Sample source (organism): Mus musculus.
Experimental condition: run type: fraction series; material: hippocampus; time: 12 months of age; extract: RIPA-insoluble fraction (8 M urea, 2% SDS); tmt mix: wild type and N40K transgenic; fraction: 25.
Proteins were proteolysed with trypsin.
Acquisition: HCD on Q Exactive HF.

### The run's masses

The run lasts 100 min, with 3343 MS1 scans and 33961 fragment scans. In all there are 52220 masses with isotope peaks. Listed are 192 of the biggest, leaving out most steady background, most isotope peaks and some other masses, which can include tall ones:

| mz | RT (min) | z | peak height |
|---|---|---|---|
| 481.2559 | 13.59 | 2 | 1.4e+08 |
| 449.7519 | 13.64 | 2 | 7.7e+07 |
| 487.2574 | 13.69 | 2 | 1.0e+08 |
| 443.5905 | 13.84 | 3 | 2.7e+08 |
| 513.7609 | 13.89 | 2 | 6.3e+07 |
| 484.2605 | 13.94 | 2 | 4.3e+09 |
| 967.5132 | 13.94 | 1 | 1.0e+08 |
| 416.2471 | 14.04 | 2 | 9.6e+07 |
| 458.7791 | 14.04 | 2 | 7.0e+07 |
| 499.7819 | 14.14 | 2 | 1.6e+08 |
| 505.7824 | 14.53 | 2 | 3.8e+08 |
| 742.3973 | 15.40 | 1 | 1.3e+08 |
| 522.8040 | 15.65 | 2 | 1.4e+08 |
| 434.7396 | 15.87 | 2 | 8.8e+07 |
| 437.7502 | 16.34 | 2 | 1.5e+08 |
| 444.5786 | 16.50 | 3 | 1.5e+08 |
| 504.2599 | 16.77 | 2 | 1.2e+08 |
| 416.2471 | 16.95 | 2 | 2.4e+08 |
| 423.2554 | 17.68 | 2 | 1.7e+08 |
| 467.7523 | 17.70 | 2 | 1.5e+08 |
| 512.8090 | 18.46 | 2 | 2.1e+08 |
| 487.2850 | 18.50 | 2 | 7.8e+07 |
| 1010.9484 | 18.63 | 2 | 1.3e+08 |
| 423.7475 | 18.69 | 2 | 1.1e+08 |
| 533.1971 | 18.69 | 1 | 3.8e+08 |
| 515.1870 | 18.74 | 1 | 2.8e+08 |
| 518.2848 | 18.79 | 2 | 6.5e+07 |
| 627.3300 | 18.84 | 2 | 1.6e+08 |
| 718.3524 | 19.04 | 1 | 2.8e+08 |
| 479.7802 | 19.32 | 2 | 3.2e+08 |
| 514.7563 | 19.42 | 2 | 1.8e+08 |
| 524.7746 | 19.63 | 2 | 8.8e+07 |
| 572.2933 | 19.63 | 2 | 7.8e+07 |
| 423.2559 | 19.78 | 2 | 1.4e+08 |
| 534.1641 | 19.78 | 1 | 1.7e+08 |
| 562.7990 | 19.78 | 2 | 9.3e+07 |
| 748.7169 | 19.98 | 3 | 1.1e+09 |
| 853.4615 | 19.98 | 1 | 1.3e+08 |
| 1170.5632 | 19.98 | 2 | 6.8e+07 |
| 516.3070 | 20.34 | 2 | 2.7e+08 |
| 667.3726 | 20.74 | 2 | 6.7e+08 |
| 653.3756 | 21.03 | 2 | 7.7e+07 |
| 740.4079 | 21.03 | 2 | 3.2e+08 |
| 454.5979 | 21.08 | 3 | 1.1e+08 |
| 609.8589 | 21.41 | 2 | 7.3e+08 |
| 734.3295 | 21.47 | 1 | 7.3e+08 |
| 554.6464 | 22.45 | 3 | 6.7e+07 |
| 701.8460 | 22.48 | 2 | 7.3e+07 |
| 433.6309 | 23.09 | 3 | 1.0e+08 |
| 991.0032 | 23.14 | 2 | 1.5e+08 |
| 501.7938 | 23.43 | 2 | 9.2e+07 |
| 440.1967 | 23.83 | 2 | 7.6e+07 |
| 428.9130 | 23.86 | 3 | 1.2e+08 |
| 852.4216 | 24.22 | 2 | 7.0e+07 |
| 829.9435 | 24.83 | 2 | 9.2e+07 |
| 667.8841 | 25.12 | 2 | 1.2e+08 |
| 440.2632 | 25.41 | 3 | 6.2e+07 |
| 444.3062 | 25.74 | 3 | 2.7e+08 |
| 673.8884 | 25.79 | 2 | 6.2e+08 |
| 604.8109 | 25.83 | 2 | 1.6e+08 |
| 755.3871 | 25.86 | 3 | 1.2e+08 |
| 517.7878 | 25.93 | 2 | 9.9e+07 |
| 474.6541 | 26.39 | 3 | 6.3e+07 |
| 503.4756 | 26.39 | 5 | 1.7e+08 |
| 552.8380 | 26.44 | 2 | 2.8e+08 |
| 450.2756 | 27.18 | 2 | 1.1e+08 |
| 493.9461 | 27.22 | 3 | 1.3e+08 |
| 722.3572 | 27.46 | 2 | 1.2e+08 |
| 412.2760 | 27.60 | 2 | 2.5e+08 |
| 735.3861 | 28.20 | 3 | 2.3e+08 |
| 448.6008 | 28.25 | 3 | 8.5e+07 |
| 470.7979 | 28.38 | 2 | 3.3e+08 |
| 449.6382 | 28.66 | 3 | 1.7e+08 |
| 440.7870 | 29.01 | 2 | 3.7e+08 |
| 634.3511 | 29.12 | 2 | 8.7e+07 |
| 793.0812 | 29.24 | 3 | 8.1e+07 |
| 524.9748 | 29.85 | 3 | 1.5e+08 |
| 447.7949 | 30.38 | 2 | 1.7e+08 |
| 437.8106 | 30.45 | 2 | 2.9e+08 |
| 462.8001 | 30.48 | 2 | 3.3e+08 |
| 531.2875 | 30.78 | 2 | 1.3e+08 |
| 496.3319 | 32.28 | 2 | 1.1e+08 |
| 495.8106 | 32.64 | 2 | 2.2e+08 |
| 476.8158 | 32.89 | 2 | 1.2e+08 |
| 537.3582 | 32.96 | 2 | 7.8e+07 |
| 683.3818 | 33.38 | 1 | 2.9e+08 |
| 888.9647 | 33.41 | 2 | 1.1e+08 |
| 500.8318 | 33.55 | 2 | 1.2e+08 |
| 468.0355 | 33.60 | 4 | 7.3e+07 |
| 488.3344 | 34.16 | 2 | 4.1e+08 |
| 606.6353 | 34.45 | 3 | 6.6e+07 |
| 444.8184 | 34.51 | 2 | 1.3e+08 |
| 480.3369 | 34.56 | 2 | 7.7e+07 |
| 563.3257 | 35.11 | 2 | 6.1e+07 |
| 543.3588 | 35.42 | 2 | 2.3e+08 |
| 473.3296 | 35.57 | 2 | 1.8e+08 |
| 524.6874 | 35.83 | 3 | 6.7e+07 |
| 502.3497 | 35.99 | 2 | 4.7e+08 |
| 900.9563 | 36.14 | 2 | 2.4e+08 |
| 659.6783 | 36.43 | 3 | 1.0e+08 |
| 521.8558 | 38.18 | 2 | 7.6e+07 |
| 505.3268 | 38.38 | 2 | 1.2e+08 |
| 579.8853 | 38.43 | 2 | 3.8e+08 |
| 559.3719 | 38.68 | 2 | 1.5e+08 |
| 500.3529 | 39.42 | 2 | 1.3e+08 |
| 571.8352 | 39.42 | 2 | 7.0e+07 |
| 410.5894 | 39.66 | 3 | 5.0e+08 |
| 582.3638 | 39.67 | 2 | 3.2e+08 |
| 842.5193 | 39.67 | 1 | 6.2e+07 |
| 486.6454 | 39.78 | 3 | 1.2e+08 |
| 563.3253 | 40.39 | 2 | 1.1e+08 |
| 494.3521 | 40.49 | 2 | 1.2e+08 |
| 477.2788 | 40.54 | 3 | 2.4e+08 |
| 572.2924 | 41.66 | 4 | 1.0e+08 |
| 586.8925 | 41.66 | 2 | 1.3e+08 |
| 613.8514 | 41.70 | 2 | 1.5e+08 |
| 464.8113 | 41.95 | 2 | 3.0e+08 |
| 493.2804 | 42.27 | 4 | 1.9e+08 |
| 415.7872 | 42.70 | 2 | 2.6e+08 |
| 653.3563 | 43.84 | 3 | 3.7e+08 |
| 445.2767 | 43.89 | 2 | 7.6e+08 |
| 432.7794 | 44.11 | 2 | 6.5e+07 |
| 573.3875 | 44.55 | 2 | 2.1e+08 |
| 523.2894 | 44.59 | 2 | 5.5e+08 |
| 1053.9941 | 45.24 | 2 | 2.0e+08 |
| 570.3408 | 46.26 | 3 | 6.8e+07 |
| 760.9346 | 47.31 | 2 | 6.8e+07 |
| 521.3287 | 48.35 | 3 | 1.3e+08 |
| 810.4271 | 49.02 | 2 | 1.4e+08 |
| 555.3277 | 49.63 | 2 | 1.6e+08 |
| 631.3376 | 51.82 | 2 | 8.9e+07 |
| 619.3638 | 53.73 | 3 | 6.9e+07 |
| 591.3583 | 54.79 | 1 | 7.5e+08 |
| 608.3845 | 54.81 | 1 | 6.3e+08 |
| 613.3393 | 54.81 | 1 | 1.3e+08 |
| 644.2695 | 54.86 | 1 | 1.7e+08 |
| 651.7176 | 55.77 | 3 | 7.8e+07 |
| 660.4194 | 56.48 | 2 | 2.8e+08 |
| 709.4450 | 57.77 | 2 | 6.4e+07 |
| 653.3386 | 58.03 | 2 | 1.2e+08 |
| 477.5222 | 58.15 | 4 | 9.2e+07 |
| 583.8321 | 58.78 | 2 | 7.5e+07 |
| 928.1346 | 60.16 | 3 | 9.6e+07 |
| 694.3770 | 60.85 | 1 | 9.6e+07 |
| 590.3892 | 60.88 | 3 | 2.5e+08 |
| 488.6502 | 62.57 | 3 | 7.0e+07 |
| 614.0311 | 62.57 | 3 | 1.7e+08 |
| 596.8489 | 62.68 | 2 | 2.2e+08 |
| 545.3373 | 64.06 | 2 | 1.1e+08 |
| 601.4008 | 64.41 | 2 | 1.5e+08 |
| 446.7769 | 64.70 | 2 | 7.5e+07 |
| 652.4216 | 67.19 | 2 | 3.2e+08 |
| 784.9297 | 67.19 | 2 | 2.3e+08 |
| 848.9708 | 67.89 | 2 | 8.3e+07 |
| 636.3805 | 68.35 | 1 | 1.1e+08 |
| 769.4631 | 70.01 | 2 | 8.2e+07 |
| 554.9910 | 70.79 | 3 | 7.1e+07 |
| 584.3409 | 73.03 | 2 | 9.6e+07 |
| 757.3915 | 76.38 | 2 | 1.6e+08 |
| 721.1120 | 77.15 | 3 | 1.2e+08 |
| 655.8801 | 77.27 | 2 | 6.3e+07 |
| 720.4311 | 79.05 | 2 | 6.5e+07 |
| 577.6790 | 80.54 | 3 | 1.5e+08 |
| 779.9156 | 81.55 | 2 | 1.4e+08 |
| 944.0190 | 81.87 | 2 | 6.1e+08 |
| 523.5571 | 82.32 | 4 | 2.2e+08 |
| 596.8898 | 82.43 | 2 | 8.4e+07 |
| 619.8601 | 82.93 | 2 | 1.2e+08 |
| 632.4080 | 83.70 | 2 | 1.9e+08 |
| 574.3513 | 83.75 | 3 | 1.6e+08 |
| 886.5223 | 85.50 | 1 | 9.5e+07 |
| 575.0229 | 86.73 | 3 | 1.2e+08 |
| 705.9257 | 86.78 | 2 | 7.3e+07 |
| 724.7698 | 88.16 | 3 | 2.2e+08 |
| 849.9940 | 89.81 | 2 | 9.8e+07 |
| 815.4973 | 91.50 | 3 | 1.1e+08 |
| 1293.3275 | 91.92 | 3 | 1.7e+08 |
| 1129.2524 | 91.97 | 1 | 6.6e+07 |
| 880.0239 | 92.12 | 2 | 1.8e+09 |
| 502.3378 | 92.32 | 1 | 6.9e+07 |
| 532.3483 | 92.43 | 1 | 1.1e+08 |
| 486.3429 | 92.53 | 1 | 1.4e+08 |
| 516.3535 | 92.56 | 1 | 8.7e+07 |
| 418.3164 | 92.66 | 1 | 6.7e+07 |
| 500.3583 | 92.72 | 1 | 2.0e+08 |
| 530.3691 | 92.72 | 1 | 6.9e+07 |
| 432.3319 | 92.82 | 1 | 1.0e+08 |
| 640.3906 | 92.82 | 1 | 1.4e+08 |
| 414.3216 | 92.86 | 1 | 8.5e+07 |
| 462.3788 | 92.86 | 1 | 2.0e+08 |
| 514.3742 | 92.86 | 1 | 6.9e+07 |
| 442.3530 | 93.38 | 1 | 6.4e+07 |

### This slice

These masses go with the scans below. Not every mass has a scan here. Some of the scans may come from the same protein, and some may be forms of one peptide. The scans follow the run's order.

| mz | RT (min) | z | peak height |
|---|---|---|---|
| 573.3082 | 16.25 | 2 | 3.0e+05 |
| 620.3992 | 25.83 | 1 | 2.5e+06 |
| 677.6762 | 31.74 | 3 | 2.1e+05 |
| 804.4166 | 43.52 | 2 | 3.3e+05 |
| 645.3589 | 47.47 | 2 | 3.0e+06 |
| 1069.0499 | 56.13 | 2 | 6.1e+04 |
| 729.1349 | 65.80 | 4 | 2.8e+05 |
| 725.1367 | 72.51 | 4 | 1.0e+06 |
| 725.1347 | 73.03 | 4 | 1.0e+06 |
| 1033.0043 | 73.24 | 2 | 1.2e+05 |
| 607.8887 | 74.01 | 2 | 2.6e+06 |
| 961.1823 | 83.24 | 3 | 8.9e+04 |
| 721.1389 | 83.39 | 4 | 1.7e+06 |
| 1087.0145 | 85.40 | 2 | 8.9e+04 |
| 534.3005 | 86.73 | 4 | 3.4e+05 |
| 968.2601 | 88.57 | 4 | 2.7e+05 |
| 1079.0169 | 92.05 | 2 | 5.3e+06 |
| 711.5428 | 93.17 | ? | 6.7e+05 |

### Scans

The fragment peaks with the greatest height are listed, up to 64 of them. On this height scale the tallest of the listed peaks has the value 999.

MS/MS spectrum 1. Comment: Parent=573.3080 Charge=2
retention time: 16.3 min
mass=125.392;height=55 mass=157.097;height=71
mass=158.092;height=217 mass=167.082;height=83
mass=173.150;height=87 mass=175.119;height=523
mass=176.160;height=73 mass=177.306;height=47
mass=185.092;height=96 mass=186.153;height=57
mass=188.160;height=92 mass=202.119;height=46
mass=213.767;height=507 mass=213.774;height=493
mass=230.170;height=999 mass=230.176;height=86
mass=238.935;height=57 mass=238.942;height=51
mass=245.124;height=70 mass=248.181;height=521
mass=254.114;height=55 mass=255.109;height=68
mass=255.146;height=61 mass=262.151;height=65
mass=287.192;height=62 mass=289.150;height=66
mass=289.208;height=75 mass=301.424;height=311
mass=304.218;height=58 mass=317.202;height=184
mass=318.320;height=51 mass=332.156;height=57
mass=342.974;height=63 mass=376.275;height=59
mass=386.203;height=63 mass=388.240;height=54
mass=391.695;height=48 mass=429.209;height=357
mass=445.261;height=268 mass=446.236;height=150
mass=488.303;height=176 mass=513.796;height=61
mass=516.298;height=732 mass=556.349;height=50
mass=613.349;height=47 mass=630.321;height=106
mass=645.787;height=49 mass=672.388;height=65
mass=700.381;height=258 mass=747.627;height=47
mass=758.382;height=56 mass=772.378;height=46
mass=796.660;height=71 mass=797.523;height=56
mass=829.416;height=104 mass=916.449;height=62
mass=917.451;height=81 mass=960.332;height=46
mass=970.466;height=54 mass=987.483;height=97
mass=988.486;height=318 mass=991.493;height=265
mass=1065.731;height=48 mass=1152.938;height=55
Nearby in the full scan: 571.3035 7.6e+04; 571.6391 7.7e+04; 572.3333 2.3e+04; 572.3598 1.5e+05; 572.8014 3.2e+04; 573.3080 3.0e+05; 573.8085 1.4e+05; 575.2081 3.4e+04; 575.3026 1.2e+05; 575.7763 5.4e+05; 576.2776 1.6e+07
Explained peaks:
175.119,y1
262.151,y2
446.236,y4
630.321,y6
758.382,y8
829.416,y9
317.202,b1
388.240,b2
445.261,b3
516.298,b4
613.349,b5
700.381,b6
158.092,y1-NH3
245.124,y2-NH3
332.156,y3-NH3
429.209,y4-NH3
289.208,a1
488.303,a4
672.388,a6
230.170,whole tag
Proposed peptides:
  [TMT6plex]-SAGAPSPSSR (confidence 0.99)

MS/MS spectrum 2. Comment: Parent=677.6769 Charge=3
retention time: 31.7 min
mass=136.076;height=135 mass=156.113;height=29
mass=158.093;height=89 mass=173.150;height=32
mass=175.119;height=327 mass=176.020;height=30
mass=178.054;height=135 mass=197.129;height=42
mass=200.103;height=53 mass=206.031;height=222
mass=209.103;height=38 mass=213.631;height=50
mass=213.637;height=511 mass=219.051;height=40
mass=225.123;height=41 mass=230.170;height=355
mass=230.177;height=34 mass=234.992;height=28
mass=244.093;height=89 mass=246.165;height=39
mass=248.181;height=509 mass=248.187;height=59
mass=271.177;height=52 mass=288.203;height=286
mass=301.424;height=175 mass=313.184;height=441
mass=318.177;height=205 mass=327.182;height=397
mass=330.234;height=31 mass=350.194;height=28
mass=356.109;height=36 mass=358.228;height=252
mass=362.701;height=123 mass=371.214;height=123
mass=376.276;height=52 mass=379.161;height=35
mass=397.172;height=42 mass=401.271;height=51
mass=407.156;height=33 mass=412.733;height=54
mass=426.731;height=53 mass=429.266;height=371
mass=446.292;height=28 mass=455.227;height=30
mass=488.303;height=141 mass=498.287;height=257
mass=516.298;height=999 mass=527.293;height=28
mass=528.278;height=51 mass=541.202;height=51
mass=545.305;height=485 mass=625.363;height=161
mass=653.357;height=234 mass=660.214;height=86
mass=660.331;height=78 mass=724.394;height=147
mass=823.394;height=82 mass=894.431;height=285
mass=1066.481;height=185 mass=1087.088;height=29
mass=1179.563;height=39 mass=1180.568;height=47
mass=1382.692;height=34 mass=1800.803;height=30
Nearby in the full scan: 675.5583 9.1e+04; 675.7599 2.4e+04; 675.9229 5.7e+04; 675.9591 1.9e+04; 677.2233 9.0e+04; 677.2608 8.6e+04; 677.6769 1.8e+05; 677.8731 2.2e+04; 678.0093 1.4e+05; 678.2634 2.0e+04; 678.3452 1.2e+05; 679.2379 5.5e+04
Explained peaks:
175.119,y1
288.203,y2
545.305,y4
660.331,y5
823.394,y6
894.431,y7
1066.481,y9
1179.563,y10
358.228,b1
429.266,b2
516.298,b3
653.357,b4
327.182,b4^2+
724.394,b5
362.701,b5^2+
426.731,b6^2+
158.093,y1-NH3
271.177,y2-NH3
527.293,y4-H2O
528.278,y4-NH3
498.287,b3-H2O
318.177,b4-H2O^2+
330.234,a1
401.271,a2
488.303,a3
625.363,a4
200.103,int(AQ)
209.103,int(HA)
244.093,int(DQ)
313.184,int(AQL)
407.156,int(YDQ)
136.076,Y immonium
230.170,whole tag
1180.568,y10 M+1
Proposed peptides:
  [TMT6plex]-QASHAQLGDAYDQEIR (confidence 0.99)

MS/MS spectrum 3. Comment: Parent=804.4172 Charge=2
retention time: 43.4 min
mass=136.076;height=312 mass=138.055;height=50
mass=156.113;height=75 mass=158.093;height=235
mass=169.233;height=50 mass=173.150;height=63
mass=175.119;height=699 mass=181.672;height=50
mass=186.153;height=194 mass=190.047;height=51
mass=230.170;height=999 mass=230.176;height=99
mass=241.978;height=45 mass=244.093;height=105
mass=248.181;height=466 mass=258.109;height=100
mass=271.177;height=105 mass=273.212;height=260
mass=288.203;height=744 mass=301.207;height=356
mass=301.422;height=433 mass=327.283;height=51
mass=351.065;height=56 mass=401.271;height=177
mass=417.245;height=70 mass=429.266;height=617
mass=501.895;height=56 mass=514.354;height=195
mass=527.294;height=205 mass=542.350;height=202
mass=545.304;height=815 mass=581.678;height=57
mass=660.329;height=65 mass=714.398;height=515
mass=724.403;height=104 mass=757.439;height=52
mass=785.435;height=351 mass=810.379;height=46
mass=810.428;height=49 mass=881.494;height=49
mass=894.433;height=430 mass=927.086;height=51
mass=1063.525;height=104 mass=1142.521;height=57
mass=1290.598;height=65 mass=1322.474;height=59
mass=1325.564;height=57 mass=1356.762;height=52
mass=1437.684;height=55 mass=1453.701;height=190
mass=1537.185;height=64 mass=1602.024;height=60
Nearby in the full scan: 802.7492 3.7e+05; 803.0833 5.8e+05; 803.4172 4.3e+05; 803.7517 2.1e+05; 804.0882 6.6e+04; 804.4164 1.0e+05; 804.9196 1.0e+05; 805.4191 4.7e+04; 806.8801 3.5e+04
Compared with scan 2, the neutral mass is about 423.19 Da lighter. Shared peaks include that scan's y1, y2, y4, y5 and y7. Shifted by that mass: that scan's b5 to 301.207 (b1 here).
Explained peaks:
175.119,y1
288.203,y2
417.245,y3
545.304,y4
660.329,y5
894.433,y7
301.207,b1
429.266,b2
542.350,b3
714.398,b5
785.435,b6
1063.525,b8
158.093,y1-NH3
271.177,y2-NH3
527.294,y4-H2O
1290.598,y11-NH3
273.212,a1
401.271,a2
514.354,a3
757.439,a6
244.093,int(DQ)
258.109,int(QE)
136.076,Y immonium
230.170,whole tag
Proposed peptides:
  [TMT6plex]-AQLGDAYDQEIR (confidence 0.99)

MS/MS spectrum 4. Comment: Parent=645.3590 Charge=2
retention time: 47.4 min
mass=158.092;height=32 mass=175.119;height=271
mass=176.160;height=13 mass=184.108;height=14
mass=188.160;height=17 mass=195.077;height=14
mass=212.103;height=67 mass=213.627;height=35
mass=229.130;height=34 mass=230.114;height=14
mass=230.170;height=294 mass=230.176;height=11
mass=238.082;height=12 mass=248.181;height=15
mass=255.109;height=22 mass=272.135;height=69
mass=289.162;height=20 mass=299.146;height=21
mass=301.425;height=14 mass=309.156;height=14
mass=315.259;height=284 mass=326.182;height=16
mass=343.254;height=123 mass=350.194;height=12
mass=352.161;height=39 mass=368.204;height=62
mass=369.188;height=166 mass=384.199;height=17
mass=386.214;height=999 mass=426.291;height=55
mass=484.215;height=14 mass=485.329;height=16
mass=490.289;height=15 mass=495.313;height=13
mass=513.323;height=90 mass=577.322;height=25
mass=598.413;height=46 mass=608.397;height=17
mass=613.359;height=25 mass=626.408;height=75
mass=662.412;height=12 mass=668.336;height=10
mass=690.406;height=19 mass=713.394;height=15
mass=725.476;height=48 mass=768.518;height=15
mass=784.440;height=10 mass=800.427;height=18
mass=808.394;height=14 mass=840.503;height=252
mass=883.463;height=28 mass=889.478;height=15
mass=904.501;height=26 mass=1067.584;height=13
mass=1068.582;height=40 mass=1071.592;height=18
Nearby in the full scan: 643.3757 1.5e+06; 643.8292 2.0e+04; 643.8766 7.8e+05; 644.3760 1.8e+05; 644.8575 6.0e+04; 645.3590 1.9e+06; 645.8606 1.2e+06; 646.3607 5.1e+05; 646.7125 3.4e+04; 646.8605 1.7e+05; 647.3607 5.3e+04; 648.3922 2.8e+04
Explained peaks:
175.119,y1
289.162,y2
386.214,y3
713.394,y6
800.427,y7
343.254,b1
490.289,b2
577.322,b3
690.406,b4
904.501,b6
158.092,y1-NH3
272.135,y2-NH3
368.204,y3-H2O
369.188,y3-NH3
484.215,y4-NH3
883.463,y8-CH4SO
426.291,b2-CH4SO
513.323,b3-CH4SO
626.408,b4-CH4SO
725.476,b5-CH4SO
840.503,b6-CH4SO
315.259,a1
662.412,a4
613.359,parent-CH4SO^2+
184.108,int(PN-CO)
212.103,int(PN)
230.170,whole tag
Proposed peptides:
  [TMT6plex]-IM[Oxidation]SIVDPNR (confidence 0.99)

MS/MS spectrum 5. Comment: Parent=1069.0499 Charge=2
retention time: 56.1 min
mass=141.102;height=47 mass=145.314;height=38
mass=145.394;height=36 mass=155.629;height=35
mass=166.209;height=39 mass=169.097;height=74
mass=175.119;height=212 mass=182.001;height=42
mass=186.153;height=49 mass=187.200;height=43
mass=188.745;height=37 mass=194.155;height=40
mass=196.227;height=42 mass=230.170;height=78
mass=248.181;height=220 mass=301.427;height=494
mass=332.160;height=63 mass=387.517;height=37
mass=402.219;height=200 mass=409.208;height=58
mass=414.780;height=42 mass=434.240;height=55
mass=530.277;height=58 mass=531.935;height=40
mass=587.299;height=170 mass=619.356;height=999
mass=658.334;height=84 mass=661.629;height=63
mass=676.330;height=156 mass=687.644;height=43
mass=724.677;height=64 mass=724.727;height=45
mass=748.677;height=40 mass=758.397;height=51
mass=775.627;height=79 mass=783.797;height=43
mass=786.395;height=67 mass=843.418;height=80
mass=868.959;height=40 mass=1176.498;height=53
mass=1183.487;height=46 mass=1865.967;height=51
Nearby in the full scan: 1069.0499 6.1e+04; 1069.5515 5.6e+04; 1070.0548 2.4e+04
Explained peaks:
175.119,y1
619.356,y5
402.219,b2
530.277,b3
587.299,b4
658.334,b5
786.395,b6
843.418,b7
434.240,y3-NH3
758.397,a6
141.102,int(PA-CO)
169.097,int(PA)
332.160,int(PAY)
409.208,int(PPVD)
230.170,whole tag
Proposed peptides:
  [TMT6plex]-GDQGAQGPP[Oxidation]GPPVDPAYLR (confidence 0.35)
  another sequence or form (confidence 0.65)

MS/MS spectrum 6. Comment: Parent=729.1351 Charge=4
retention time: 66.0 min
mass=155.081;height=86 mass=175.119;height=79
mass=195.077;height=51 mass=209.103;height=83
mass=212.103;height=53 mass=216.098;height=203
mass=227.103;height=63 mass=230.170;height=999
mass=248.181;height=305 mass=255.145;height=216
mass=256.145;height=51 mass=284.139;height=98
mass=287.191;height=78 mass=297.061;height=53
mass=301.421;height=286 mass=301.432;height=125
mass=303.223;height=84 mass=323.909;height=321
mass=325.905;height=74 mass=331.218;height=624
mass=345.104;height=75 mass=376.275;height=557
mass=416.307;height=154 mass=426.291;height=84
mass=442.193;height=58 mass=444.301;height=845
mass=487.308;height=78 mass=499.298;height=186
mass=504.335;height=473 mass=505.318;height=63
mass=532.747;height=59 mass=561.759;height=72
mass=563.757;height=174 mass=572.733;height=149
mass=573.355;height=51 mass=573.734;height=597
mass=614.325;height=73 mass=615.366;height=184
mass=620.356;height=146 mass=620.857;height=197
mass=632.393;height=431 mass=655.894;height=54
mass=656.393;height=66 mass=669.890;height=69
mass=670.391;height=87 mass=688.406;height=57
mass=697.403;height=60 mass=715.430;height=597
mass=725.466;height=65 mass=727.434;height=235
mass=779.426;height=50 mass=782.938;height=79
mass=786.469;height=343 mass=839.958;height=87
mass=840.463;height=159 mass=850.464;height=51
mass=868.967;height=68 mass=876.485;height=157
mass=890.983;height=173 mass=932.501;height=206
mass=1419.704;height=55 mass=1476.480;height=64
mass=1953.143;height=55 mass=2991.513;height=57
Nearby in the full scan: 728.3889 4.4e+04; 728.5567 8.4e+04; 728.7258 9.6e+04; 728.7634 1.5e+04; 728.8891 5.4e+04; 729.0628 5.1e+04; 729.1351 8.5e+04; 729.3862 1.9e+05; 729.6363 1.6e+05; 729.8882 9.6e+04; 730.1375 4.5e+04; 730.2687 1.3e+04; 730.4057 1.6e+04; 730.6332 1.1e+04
Explained peaks:
376.275,y1
504.335,y2
632.393,y3
779.426,y4
850.464,y5
331.218,b1
444.301,b2
727.434,b4
620.356,b8^2+
669.890,b9^2+
782.938,b11^2+
839.958,b12^2+
487.308,y2-NH3
615.366,y3-NH3
715.430,y4-CH4SO
786.469,y5-CH4SO
426.291,b2-H2O
303.223,a1
416.307,a2
442.193,int(PENT)
230.170,whole tag
620.857,b8^2+ M+1
670.391,b9^2+ M+1
840.463,b12^2+ M+1
Proposed peptides:
  [TMT6plex]-TIPWLENRVPENTM[Oxidation]HAM[Oxidation]QQK[TMT6plex] (confidence 0.99)

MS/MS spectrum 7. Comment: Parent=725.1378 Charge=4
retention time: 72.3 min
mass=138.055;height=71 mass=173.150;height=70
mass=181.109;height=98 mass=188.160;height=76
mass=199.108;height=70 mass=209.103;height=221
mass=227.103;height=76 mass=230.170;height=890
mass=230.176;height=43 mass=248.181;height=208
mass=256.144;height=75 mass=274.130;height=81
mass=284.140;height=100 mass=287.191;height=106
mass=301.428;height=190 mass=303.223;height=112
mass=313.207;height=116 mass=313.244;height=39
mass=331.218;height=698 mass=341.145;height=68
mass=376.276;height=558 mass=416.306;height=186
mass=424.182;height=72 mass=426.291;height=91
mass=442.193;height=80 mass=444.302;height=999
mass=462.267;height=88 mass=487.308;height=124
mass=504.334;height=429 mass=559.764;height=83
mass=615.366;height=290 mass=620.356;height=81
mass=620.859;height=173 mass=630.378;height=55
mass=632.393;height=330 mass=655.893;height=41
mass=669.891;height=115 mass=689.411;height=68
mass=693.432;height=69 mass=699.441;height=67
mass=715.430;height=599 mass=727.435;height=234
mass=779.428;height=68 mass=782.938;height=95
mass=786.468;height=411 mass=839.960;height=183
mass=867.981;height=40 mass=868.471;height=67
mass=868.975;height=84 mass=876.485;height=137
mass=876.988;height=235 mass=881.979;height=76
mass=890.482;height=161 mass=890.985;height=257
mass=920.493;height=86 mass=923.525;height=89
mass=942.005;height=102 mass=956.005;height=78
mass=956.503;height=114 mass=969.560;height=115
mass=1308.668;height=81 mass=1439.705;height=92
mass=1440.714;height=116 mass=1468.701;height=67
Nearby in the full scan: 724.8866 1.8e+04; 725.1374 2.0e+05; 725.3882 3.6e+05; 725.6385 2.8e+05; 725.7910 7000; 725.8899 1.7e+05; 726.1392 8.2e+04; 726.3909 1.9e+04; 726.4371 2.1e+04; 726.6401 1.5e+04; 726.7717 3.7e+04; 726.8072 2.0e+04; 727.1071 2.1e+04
Compared with scan 6, this peptide measures about 15.99 Da lighter. Shared peaks include that scan's b8^2+, b9^2+, b11^2+, b12^2+, y1, y2, y3 and y4.
Explained peaks:
376.276,y1
504.334,y2
632.393,y3
779.428,y4
331.218,b1
444.302,b2
727.435,b4
969.560,b6
620.356,b8^2+
669.891,b9^2+
782.938,b11^2+
839.960,b12^2+
890.482,b13^2+
956.005,b14^2+
487.308,y2-NH3
615.366,y3-NH3
715.430,y4-CH4SO
786.468,y5-CH4SO
923.525,y6-CH4SO
426.291,b2-H2O
303.223,a1
416.306,a2
699.441,a4
181.109,int(HA-CO)
199.108,int(PE-CO)
209.103,int(HA)
227.103,int(PE)
256.144,int(PW-CO)
284.140,int(PW)
341.145,int(PEN)
442.193,int(PENT)
230.170,whole tag
890.985,b13^2+ M+1
956.503,b14^2+ M+1
Proposed peptides:
  [TMT6plex]-TIPWLENRVPENTMHAM[Oxidation]QQK[TMT6plex] (confidence 0.95)

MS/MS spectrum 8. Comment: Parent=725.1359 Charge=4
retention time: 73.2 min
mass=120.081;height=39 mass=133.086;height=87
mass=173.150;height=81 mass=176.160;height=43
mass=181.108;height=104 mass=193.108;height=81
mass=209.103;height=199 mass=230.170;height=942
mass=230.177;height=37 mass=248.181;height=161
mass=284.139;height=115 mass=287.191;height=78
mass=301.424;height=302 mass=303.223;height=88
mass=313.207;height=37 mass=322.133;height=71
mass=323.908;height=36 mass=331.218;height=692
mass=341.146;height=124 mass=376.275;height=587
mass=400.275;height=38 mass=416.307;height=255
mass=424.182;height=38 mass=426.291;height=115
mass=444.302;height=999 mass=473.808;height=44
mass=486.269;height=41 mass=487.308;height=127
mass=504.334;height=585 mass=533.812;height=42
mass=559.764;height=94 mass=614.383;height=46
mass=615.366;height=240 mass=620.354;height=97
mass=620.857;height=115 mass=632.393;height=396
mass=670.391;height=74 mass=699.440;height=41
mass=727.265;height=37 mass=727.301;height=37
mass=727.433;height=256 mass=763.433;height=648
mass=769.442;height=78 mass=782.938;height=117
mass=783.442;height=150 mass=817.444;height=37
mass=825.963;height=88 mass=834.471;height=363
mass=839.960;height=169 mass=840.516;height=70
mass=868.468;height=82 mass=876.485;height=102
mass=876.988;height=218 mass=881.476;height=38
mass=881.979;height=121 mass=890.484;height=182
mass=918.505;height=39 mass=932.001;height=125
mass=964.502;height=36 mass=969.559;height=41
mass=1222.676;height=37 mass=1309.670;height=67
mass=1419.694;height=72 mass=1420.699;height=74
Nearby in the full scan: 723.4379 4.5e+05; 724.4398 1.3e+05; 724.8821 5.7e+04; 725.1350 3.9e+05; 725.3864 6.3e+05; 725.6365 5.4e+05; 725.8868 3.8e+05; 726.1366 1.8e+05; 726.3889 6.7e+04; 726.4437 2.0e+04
Same precursor as scan 7. A modification may sit on another residue here, which would move the fragments between the two sites. Shared peaks include scan 7's b6, b8^2+, b11^2+, b12^2+, b13^2+, y1, y2 and y3.
Explained peaks:
376.275,y1
504.334,y2
632.393,y3
763.433,y4
834.471,y5
486.269,y6^2+
331.218,b1
444.302,b2
727.433,b4
840.516,b5
969.559,b6
620.354,b8^2+
782.938,b11^2+
839.960,b12^2+
890.484,b13^2+
487.308,y2-NH3
614.383,y3-H2O
615.366,y3-NH3
817.444,y5-NH3
426.291,b2-H2O
1222.676,b8-NH3
881.476,b13-H2O^2+
303.223,a1
416.307,a2
699.440,a4
181.108,int(HA-CO)
209.103,int(HA)
284.139,int(PW)
341.146,int(PEN)
230.170,whole tag
620.857,b8^2+ M+1
783.442,b11^2+ M+1
Proposed peptides:
  [TMT6plex]-TIPWLENRVPENTM[Oxidation]HAMQQK[TMT6plex] (confidence 0.99)

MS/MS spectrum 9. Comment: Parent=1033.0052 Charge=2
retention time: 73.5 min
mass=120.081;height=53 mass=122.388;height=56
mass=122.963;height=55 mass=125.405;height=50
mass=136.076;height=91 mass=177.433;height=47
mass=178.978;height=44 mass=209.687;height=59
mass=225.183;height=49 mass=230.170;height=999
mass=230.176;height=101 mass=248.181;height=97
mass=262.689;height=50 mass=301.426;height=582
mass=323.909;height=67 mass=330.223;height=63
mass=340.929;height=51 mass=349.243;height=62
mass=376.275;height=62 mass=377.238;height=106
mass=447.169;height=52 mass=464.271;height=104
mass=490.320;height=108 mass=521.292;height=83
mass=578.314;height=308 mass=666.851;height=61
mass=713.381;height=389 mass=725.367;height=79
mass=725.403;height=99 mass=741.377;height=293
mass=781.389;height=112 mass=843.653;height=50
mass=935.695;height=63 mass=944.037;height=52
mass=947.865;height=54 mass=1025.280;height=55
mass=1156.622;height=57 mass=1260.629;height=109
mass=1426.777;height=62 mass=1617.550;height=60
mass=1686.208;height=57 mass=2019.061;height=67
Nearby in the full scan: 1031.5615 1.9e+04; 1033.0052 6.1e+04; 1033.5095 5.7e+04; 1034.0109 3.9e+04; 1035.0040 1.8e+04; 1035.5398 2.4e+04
Explained peaks:
376.275,y1
490.320,y2
781.389,y4
377.238,b1
464.271,b2
521.292,b3
578.314,b4
741.377,b5
1260.629,y9-CH4SO
349.243,a1
713.381,a5
120.081,F immonium
136.076,Y immonium
230.170,whole tag
Proposed peptides:
  [TMT6plex]-FSGGYPALM[Oxidation]DC[Carbamidomethyl]MNK[TMT6plex] (confidence 0.95)

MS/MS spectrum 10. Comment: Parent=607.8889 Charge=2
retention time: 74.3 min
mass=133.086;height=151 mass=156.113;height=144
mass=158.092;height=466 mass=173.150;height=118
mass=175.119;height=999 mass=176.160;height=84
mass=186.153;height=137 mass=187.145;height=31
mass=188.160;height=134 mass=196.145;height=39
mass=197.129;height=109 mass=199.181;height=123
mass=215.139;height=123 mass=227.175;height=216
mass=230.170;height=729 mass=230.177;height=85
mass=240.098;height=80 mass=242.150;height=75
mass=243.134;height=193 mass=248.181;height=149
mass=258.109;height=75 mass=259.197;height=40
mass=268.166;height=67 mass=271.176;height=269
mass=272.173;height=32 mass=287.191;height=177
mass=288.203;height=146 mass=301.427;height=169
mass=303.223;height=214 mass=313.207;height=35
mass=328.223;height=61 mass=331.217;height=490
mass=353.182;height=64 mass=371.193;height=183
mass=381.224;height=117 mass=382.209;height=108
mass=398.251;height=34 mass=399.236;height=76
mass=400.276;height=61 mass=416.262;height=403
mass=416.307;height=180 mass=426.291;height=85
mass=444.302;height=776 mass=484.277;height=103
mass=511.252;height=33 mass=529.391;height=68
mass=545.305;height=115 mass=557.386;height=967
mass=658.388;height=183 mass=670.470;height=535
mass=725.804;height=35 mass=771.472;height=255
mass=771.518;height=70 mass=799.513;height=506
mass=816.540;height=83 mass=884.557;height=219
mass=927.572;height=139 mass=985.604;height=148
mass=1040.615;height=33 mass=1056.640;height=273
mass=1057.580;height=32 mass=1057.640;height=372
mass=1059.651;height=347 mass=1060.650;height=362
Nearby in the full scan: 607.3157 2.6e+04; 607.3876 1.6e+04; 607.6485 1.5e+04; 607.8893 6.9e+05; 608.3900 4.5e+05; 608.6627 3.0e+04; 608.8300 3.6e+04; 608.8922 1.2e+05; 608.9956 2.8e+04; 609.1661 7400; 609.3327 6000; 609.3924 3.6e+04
Explained peaks:
175.119,y1
288.203,y2
416.262,y3
545.305,y4
658.388,y5
771.472,y6
884.557,y7
331.217,b1
444.302,b2
557.386,b3
670.470,b4
799.513,b5
927.572,b6
158.092,y1-NH3
271.176,y2-NH3
398.251,y3-H2O
399.236,y3-NH3
426.291,b2-H2O
303.223,a1
416.307,a2
529.391,a3
771.518,a5
199.181,int(II-CO)
215.139,int(LE-CO)
227.175,int(II)
240.098,int(EQ-H2O)
242.150,int(QL)
243.134,int(LE)
258.109,int(EQ)
353.182,int(LEQ-H2O)
371.193,int(LEQ)
484.277,int(ILEQ)
230.170,whole tag
Proposed peptides:
  [TMT6plex]-TIILEQLR (confidence 0.99)

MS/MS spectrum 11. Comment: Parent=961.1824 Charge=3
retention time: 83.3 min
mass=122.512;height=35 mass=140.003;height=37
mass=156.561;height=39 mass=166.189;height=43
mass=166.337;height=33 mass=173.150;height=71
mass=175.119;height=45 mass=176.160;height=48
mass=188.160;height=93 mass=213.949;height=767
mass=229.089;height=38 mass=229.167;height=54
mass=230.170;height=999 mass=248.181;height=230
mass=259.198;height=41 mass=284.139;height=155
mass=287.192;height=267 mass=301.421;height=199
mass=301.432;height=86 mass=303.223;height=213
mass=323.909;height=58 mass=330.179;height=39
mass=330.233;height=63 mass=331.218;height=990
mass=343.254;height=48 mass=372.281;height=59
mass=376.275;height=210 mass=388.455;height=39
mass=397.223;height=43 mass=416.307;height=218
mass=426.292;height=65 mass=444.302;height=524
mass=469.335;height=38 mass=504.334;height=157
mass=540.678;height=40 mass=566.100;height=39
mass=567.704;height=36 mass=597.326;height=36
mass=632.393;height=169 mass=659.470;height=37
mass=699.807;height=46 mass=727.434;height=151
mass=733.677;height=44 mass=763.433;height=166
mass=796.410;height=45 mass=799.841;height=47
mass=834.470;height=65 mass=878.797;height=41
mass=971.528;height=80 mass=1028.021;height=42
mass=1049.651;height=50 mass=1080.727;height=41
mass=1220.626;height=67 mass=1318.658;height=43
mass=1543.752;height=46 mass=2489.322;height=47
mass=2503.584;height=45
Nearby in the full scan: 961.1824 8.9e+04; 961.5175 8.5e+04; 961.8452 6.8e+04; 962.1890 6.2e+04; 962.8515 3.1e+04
Relative to scan 8, this peptide measures about 15.99 Da lighter. The peaks in common include that scan's b1, b2, b4, y1, y2, y3, y4 and y5.
Explained peaks:
376.275,y1
504.334,y2
632.393,y3
763.433,y4
834.470,y5
971.528,y6
1543.752,y11
331.218,b1
444.302,b2
727.434,b4
426.292,b2-H2O
303.223,a1
416.307,a2
284.139,int(PW)
397.223,int(IPW)
796.410,int(PWLENR)
230.170,whole tag
Proposed peptides:
  [TMT6plex]-TIPWLENRVPENTMHAMQQK[TMT6plex] (confidence 0.99)

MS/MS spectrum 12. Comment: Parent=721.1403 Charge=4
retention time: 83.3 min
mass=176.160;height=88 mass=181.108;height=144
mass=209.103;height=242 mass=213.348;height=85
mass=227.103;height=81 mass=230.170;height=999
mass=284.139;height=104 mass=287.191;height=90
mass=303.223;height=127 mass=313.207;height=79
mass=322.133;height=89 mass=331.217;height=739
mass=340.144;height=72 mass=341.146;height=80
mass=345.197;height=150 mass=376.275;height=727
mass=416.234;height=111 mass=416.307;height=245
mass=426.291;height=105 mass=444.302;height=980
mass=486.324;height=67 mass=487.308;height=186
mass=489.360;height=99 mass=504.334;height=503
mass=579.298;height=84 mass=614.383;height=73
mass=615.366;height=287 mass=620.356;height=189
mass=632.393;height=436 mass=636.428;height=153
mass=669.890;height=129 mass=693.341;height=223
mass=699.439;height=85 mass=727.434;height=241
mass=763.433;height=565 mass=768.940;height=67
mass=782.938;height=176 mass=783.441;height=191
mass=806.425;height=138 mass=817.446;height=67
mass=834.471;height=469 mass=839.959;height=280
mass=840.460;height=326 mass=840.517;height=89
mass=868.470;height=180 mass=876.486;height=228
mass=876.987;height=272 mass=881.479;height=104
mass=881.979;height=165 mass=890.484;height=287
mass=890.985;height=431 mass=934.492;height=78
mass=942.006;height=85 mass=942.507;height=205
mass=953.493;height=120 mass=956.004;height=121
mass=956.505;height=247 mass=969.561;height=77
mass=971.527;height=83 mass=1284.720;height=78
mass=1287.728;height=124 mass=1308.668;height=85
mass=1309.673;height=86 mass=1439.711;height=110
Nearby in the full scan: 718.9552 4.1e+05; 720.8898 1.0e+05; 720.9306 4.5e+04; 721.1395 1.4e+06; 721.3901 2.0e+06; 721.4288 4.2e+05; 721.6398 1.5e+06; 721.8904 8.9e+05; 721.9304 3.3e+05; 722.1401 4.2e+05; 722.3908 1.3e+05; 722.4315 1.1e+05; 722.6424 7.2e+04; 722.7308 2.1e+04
The same neutral mass as scan 11, in a different charge state and at about the same time. The peaks in common include that scan's b2, b4, y1, y2, y3, y4, y5 and y6.
Explained peaks:
376.275,y1
504.334,y2
632.393,y3
763.433,y4
834.471,y5
971.527,y6
331.217,b1
444.302,b2
727.434,b4
840.517,b5
969.561,b6
620.356,b8^2+
669.890,b9^2+
782.938,b11^2+
839.959,b12^2+
890.484,b13^2+
956.004,b14^2+
486.324,y2-H2O
487.308,y2-NH3
614.383,y3-H2O
615.366,y3-NH3
817.446,y5-NH3
426.291,b2-H2O
881.479,b13-H2O^2+
303.223,a1
416.307,a2
699.439,a4
181.108,int(HA-CO)
209.103,int(HA)
227.103,int(PE)
284.139,int(PW)
340.144,int(MHA)
341.146,int(PEN)
230.170,whole tag
783.441,b11^2+ M+1
840.460,b12^2+ M+1
881.979,b13-H2O^2+ M+1
890.985,b13^2+ M+1
956.505,b14^2+ M+1
Proposed peptides:
  [TMT6plex]-TIPWLENRVPENTMHAMQQK[TMT6plex] (confidence 0.99)

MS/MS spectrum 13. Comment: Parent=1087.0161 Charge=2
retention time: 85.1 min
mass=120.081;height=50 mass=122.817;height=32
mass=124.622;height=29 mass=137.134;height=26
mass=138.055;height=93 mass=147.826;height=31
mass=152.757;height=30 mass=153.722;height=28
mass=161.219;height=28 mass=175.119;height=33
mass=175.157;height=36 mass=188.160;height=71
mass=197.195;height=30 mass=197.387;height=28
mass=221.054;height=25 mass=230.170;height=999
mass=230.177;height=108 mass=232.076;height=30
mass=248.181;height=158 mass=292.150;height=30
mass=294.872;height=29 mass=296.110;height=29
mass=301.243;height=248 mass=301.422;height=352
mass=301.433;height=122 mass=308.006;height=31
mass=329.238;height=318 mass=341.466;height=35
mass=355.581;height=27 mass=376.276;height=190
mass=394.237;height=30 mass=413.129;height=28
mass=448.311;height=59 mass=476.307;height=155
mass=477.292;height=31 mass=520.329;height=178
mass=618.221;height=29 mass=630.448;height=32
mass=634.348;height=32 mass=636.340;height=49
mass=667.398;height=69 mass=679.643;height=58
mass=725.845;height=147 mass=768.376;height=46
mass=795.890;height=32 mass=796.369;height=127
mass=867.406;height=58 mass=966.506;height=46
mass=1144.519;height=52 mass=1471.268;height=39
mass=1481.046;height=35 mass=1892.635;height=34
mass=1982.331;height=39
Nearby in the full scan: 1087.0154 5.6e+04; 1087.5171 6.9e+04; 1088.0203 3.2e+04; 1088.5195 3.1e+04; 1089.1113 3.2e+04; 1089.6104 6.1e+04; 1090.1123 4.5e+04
Explained peaks:
376.276,y1
520.329,y3
667.398,y4
329.238,b1
476.307,b2
636.340,b3
796.369,b4
867.406,b5
966.506,y7-CH4SO
301.243,a1
448.311,a2
768.376,a4
120.081,F immonium
230.170,whole tag
Proposed peptides:
  [TMT6plex]-VFC[Carbamidomethyl]C[Carbamidomethyl]AFEESM[Oxidation]FGSK[TMT6plex] (confidence 0.99)

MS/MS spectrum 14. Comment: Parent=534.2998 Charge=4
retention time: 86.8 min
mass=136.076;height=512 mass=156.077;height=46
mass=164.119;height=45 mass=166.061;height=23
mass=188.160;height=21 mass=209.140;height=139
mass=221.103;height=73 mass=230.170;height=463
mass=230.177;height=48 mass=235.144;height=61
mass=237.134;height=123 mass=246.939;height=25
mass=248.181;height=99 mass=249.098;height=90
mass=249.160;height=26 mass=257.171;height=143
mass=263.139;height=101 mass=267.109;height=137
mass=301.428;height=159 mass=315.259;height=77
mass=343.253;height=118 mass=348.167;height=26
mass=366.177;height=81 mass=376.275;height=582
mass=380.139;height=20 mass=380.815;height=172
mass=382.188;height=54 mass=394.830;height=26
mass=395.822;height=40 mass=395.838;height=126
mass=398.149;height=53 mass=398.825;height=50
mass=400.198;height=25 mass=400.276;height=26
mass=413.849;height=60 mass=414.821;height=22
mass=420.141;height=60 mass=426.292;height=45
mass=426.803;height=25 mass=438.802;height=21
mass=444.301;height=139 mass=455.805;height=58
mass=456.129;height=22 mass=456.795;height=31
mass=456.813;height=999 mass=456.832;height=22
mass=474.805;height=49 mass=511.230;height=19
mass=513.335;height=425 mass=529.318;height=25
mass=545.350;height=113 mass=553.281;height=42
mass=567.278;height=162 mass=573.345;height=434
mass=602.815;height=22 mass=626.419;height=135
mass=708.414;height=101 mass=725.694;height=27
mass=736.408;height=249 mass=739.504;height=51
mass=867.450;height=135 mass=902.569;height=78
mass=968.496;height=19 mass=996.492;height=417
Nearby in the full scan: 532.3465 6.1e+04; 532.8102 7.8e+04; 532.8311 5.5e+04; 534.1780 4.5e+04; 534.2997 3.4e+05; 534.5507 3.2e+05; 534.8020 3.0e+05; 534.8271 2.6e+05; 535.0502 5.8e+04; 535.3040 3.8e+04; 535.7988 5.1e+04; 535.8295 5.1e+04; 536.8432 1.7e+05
Explained peaks:
376.275,y1
513.335,y2
257.171,y2^2+
626.419,y3
739.504,y4
902.569,y5
343.253,b1
444.301,b2
573.345,b3
736.408,b4
867.450,b5
996.492,b6
567.278,b7^2+
426.292,b2-H2O
315.259,a1
545.350,a3
708.414,a4
968.496,a6
209.140,int(HV-CO)
235.144,int(VY-CO)
237.134,int(HV)
249.098,int(EH-H2O)
263.139,int(VY)
267.109,int(EH)
348.167,int(EHV-H2O)
366.177,int(EHV)
380.139,int(MEH-H2O)
398.149,int(MEH)
400.198,int(HVY)
136.076,Y immonium
230.170,whole tag
Proposed peptides:
  [TMT6plex]-ITEYMEHVYLIHK[TMT6plex] (confidence 0.99)

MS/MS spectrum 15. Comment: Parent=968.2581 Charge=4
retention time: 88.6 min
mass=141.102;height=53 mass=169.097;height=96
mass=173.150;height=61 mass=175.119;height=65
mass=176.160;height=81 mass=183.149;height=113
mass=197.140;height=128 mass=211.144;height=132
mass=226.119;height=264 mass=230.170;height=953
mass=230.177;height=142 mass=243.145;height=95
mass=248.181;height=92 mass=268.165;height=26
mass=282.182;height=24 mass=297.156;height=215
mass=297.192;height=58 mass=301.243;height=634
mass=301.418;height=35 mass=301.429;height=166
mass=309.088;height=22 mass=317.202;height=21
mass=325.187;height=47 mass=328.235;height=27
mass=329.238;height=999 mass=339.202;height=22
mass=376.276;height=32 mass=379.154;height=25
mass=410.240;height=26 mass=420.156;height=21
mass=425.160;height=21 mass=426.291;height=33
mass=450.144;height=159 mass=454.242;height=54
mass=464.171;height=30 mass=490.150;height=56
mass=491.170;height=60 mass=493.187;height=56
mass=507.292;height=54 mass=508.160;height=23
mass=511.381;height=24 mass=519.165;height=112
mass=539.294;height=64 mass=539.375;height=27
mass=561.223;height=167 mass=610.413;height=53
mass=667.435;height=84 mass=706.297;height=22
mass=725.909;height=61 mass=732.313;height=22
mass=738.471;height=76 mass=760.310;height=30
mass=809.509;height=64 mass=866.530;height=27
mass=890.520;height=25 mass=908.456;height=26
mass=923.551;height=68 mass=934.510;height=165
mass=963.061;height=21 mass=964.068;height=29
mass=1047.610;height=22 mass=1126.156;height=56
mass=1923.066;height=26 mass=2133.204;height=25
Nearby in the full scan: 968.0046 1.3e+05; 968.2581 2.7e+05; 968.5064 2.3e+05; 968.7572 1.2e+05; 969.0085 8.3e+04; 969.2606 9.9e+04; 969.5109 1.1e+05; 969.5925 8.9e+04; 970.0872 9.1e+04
Explained peaks: none
Proposed peptides: no confident match

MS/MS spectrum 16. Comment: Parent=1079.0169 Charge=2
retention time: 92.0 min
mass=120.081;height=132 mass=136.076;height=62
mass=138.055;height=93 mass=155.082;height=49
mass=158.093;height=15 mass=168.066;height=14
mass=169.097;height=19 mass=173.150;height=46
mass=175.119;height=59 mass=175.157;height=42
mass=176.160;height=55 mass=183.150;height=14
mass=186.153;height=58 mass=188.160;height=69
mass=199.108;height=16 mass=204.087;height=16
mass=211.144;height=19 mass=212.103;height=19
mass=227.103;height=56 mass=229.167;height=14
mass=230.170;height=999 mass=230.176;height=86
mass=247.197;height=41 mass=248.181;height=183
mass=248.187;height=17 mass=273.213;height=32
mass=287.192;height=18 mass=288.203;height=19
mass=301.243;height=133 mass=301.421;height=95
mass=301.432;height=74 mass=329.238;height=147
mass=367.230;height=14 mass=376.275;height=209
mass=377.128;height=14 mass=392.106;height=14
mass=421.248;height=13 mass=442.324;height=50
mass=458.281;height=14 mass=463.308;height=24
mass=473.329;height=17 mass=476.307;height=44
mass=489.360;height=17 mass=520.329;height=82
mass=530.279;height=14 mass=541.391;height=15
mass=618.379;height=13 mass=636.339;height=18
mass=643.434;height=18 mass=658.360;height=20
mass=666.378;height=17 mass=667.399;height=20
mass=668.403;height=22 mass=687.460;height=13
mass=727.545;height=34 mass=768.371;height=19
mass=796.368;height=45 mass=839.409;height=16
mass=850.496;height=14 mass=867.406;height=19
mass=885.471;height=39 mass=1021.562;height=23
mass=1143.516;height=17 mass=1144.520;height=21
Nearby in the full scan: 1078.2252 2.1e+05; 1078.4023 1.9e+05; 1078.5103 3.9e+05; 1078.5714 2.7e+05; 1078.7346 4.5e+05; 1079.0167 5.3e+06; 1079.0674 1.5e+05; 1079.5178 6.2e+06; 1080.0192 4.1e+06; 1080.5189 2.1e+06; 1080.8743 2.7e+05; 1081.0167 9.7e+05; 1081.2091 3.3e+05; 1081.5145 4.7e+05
Relative to scan 13, this peptide measures about 16.00 Da lighter. Recurring here: that scan's b1, b2, b3, b4, b5, y1, y3 and y4.
Explained peaks:
376.275,y1
463.308,y2
520.329,y3
667.399,y4
885.471,y6
329.238,b1
476.307,b2
636.339,b3
796.368,b4
867.406,b5
1143.516,b7
301.243,a1
768.371,a4
839.409,a5
392.106,int(C[Carbamidomethyl]C[Carbamidomethyl]A)
120.081,F immonium
230.170,whole tag
1144.520,b7 M+1
Proposed peptides:
  [TMT6plex]-VFC[Carbamidomethyl]C[Carbamidomethyl]AFEESMFGSK[TMT6plex] (confidence 0.99)

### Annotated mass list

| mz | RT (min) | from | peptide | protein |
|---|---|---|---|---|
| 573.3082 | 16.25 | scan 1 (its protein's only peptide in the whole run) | [TMT6plex]-SAGAPSPSSR | Dbnl (rests on one peptide) |
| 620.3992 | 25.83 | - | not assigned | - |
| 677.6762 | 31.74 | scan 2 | [TMT6plex]-QASHAQLGDAYDQEIR | Nefm |
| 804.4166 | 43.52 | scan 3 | [TMT6plex]-AQLGDAYDQEIR | Nefm |
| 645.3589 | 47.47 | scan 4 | [TMT6plex]-IM[Oxidation]SIVDPNR | Actn1 |
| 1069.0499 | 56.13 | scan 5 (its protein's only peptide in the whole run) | [TMT6plex]-GDQGAQGPP[Oxidation]GPPVDPAYLR (only a guess) | Col15a1, if the peptide is right (rests on one peptide) |
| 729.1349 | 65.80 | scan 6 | [TMT6plex]-TIPWLENRVPENTM[Oxidation]HAM[Oxidation]QQK[TMT6plex] | Actn1 |
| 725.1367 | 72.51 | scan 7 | [TMT6plex]-TIPWLENRVPENTMHAM[Oxidation]QQK[TMT6plex] | Actn1 |
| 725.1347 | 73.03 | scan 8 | [TMT6plex]-TIPWLENRVPENTM[Oxidation]HAMQQK[TMT6plex] | Actn1 |
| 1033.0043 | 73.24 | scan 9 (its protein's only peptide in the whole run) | [TMT6plex]-FSGGYPALM[Oxidation]DC[Carbamidomethyl]MNK[TMT6plex] | Nipsnap1 (rests on one peptide) |
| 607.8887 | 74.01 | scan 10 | [TMT6plex]-TIILEQLR | Gabbr2 |
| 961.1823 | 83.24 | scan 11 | [TMT6plex]-TIPWLENRVPENTMHAMQQK[TMT6plex] | Actn1 |
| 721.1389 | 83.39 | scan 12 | [TMT6plex]-TIPWLENRVPENTMHAMQQK[TMT6plex] | Actn1 |
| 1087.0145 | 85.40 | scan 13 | [TMT6plex]-VFC[Carbamidomethyl]C[Carbamidomethyl]AFEESM[Oxidation]FGSK[TMT6plex] | Gabbr2 |
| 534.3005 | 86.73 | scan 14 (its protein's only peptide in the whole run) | [TMT6plex]-ITEYMEHVYLIHK[TMT6plex] | Osbpl2 (rests on one peptide) |
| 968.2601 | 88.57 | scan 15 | not assigned | - |
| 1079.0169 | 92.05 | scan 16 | [TMT6plex]-VFC[Carbamidomethyl]C[Carbamidomethyl]AFEESMFGSK[TMT6plex] | Gabbr2 |
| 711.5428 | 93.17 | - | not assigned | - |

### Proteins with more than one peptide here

- Scans 2 and 3: 2 peptides of Neurofilament medium polypeptide (Nefm, P08553). These scans cover residues 138-153 of its 848 residues.
- Scans 4, 6, 7, 8, 11 and 12: 2 peptides of Alpha-actinin-1 (Actn1, Q7TPR4). These scans cover residues 293-312 and 795-803 of its 892 residues.
- Scans 10, 13 and 16: 2 peptides of Gamma-aminobutyric acid type B receptor subunit 2 (Gabbr2, Q80T41). These scans cover residues 262-275 and 467-474 of its 940 residues.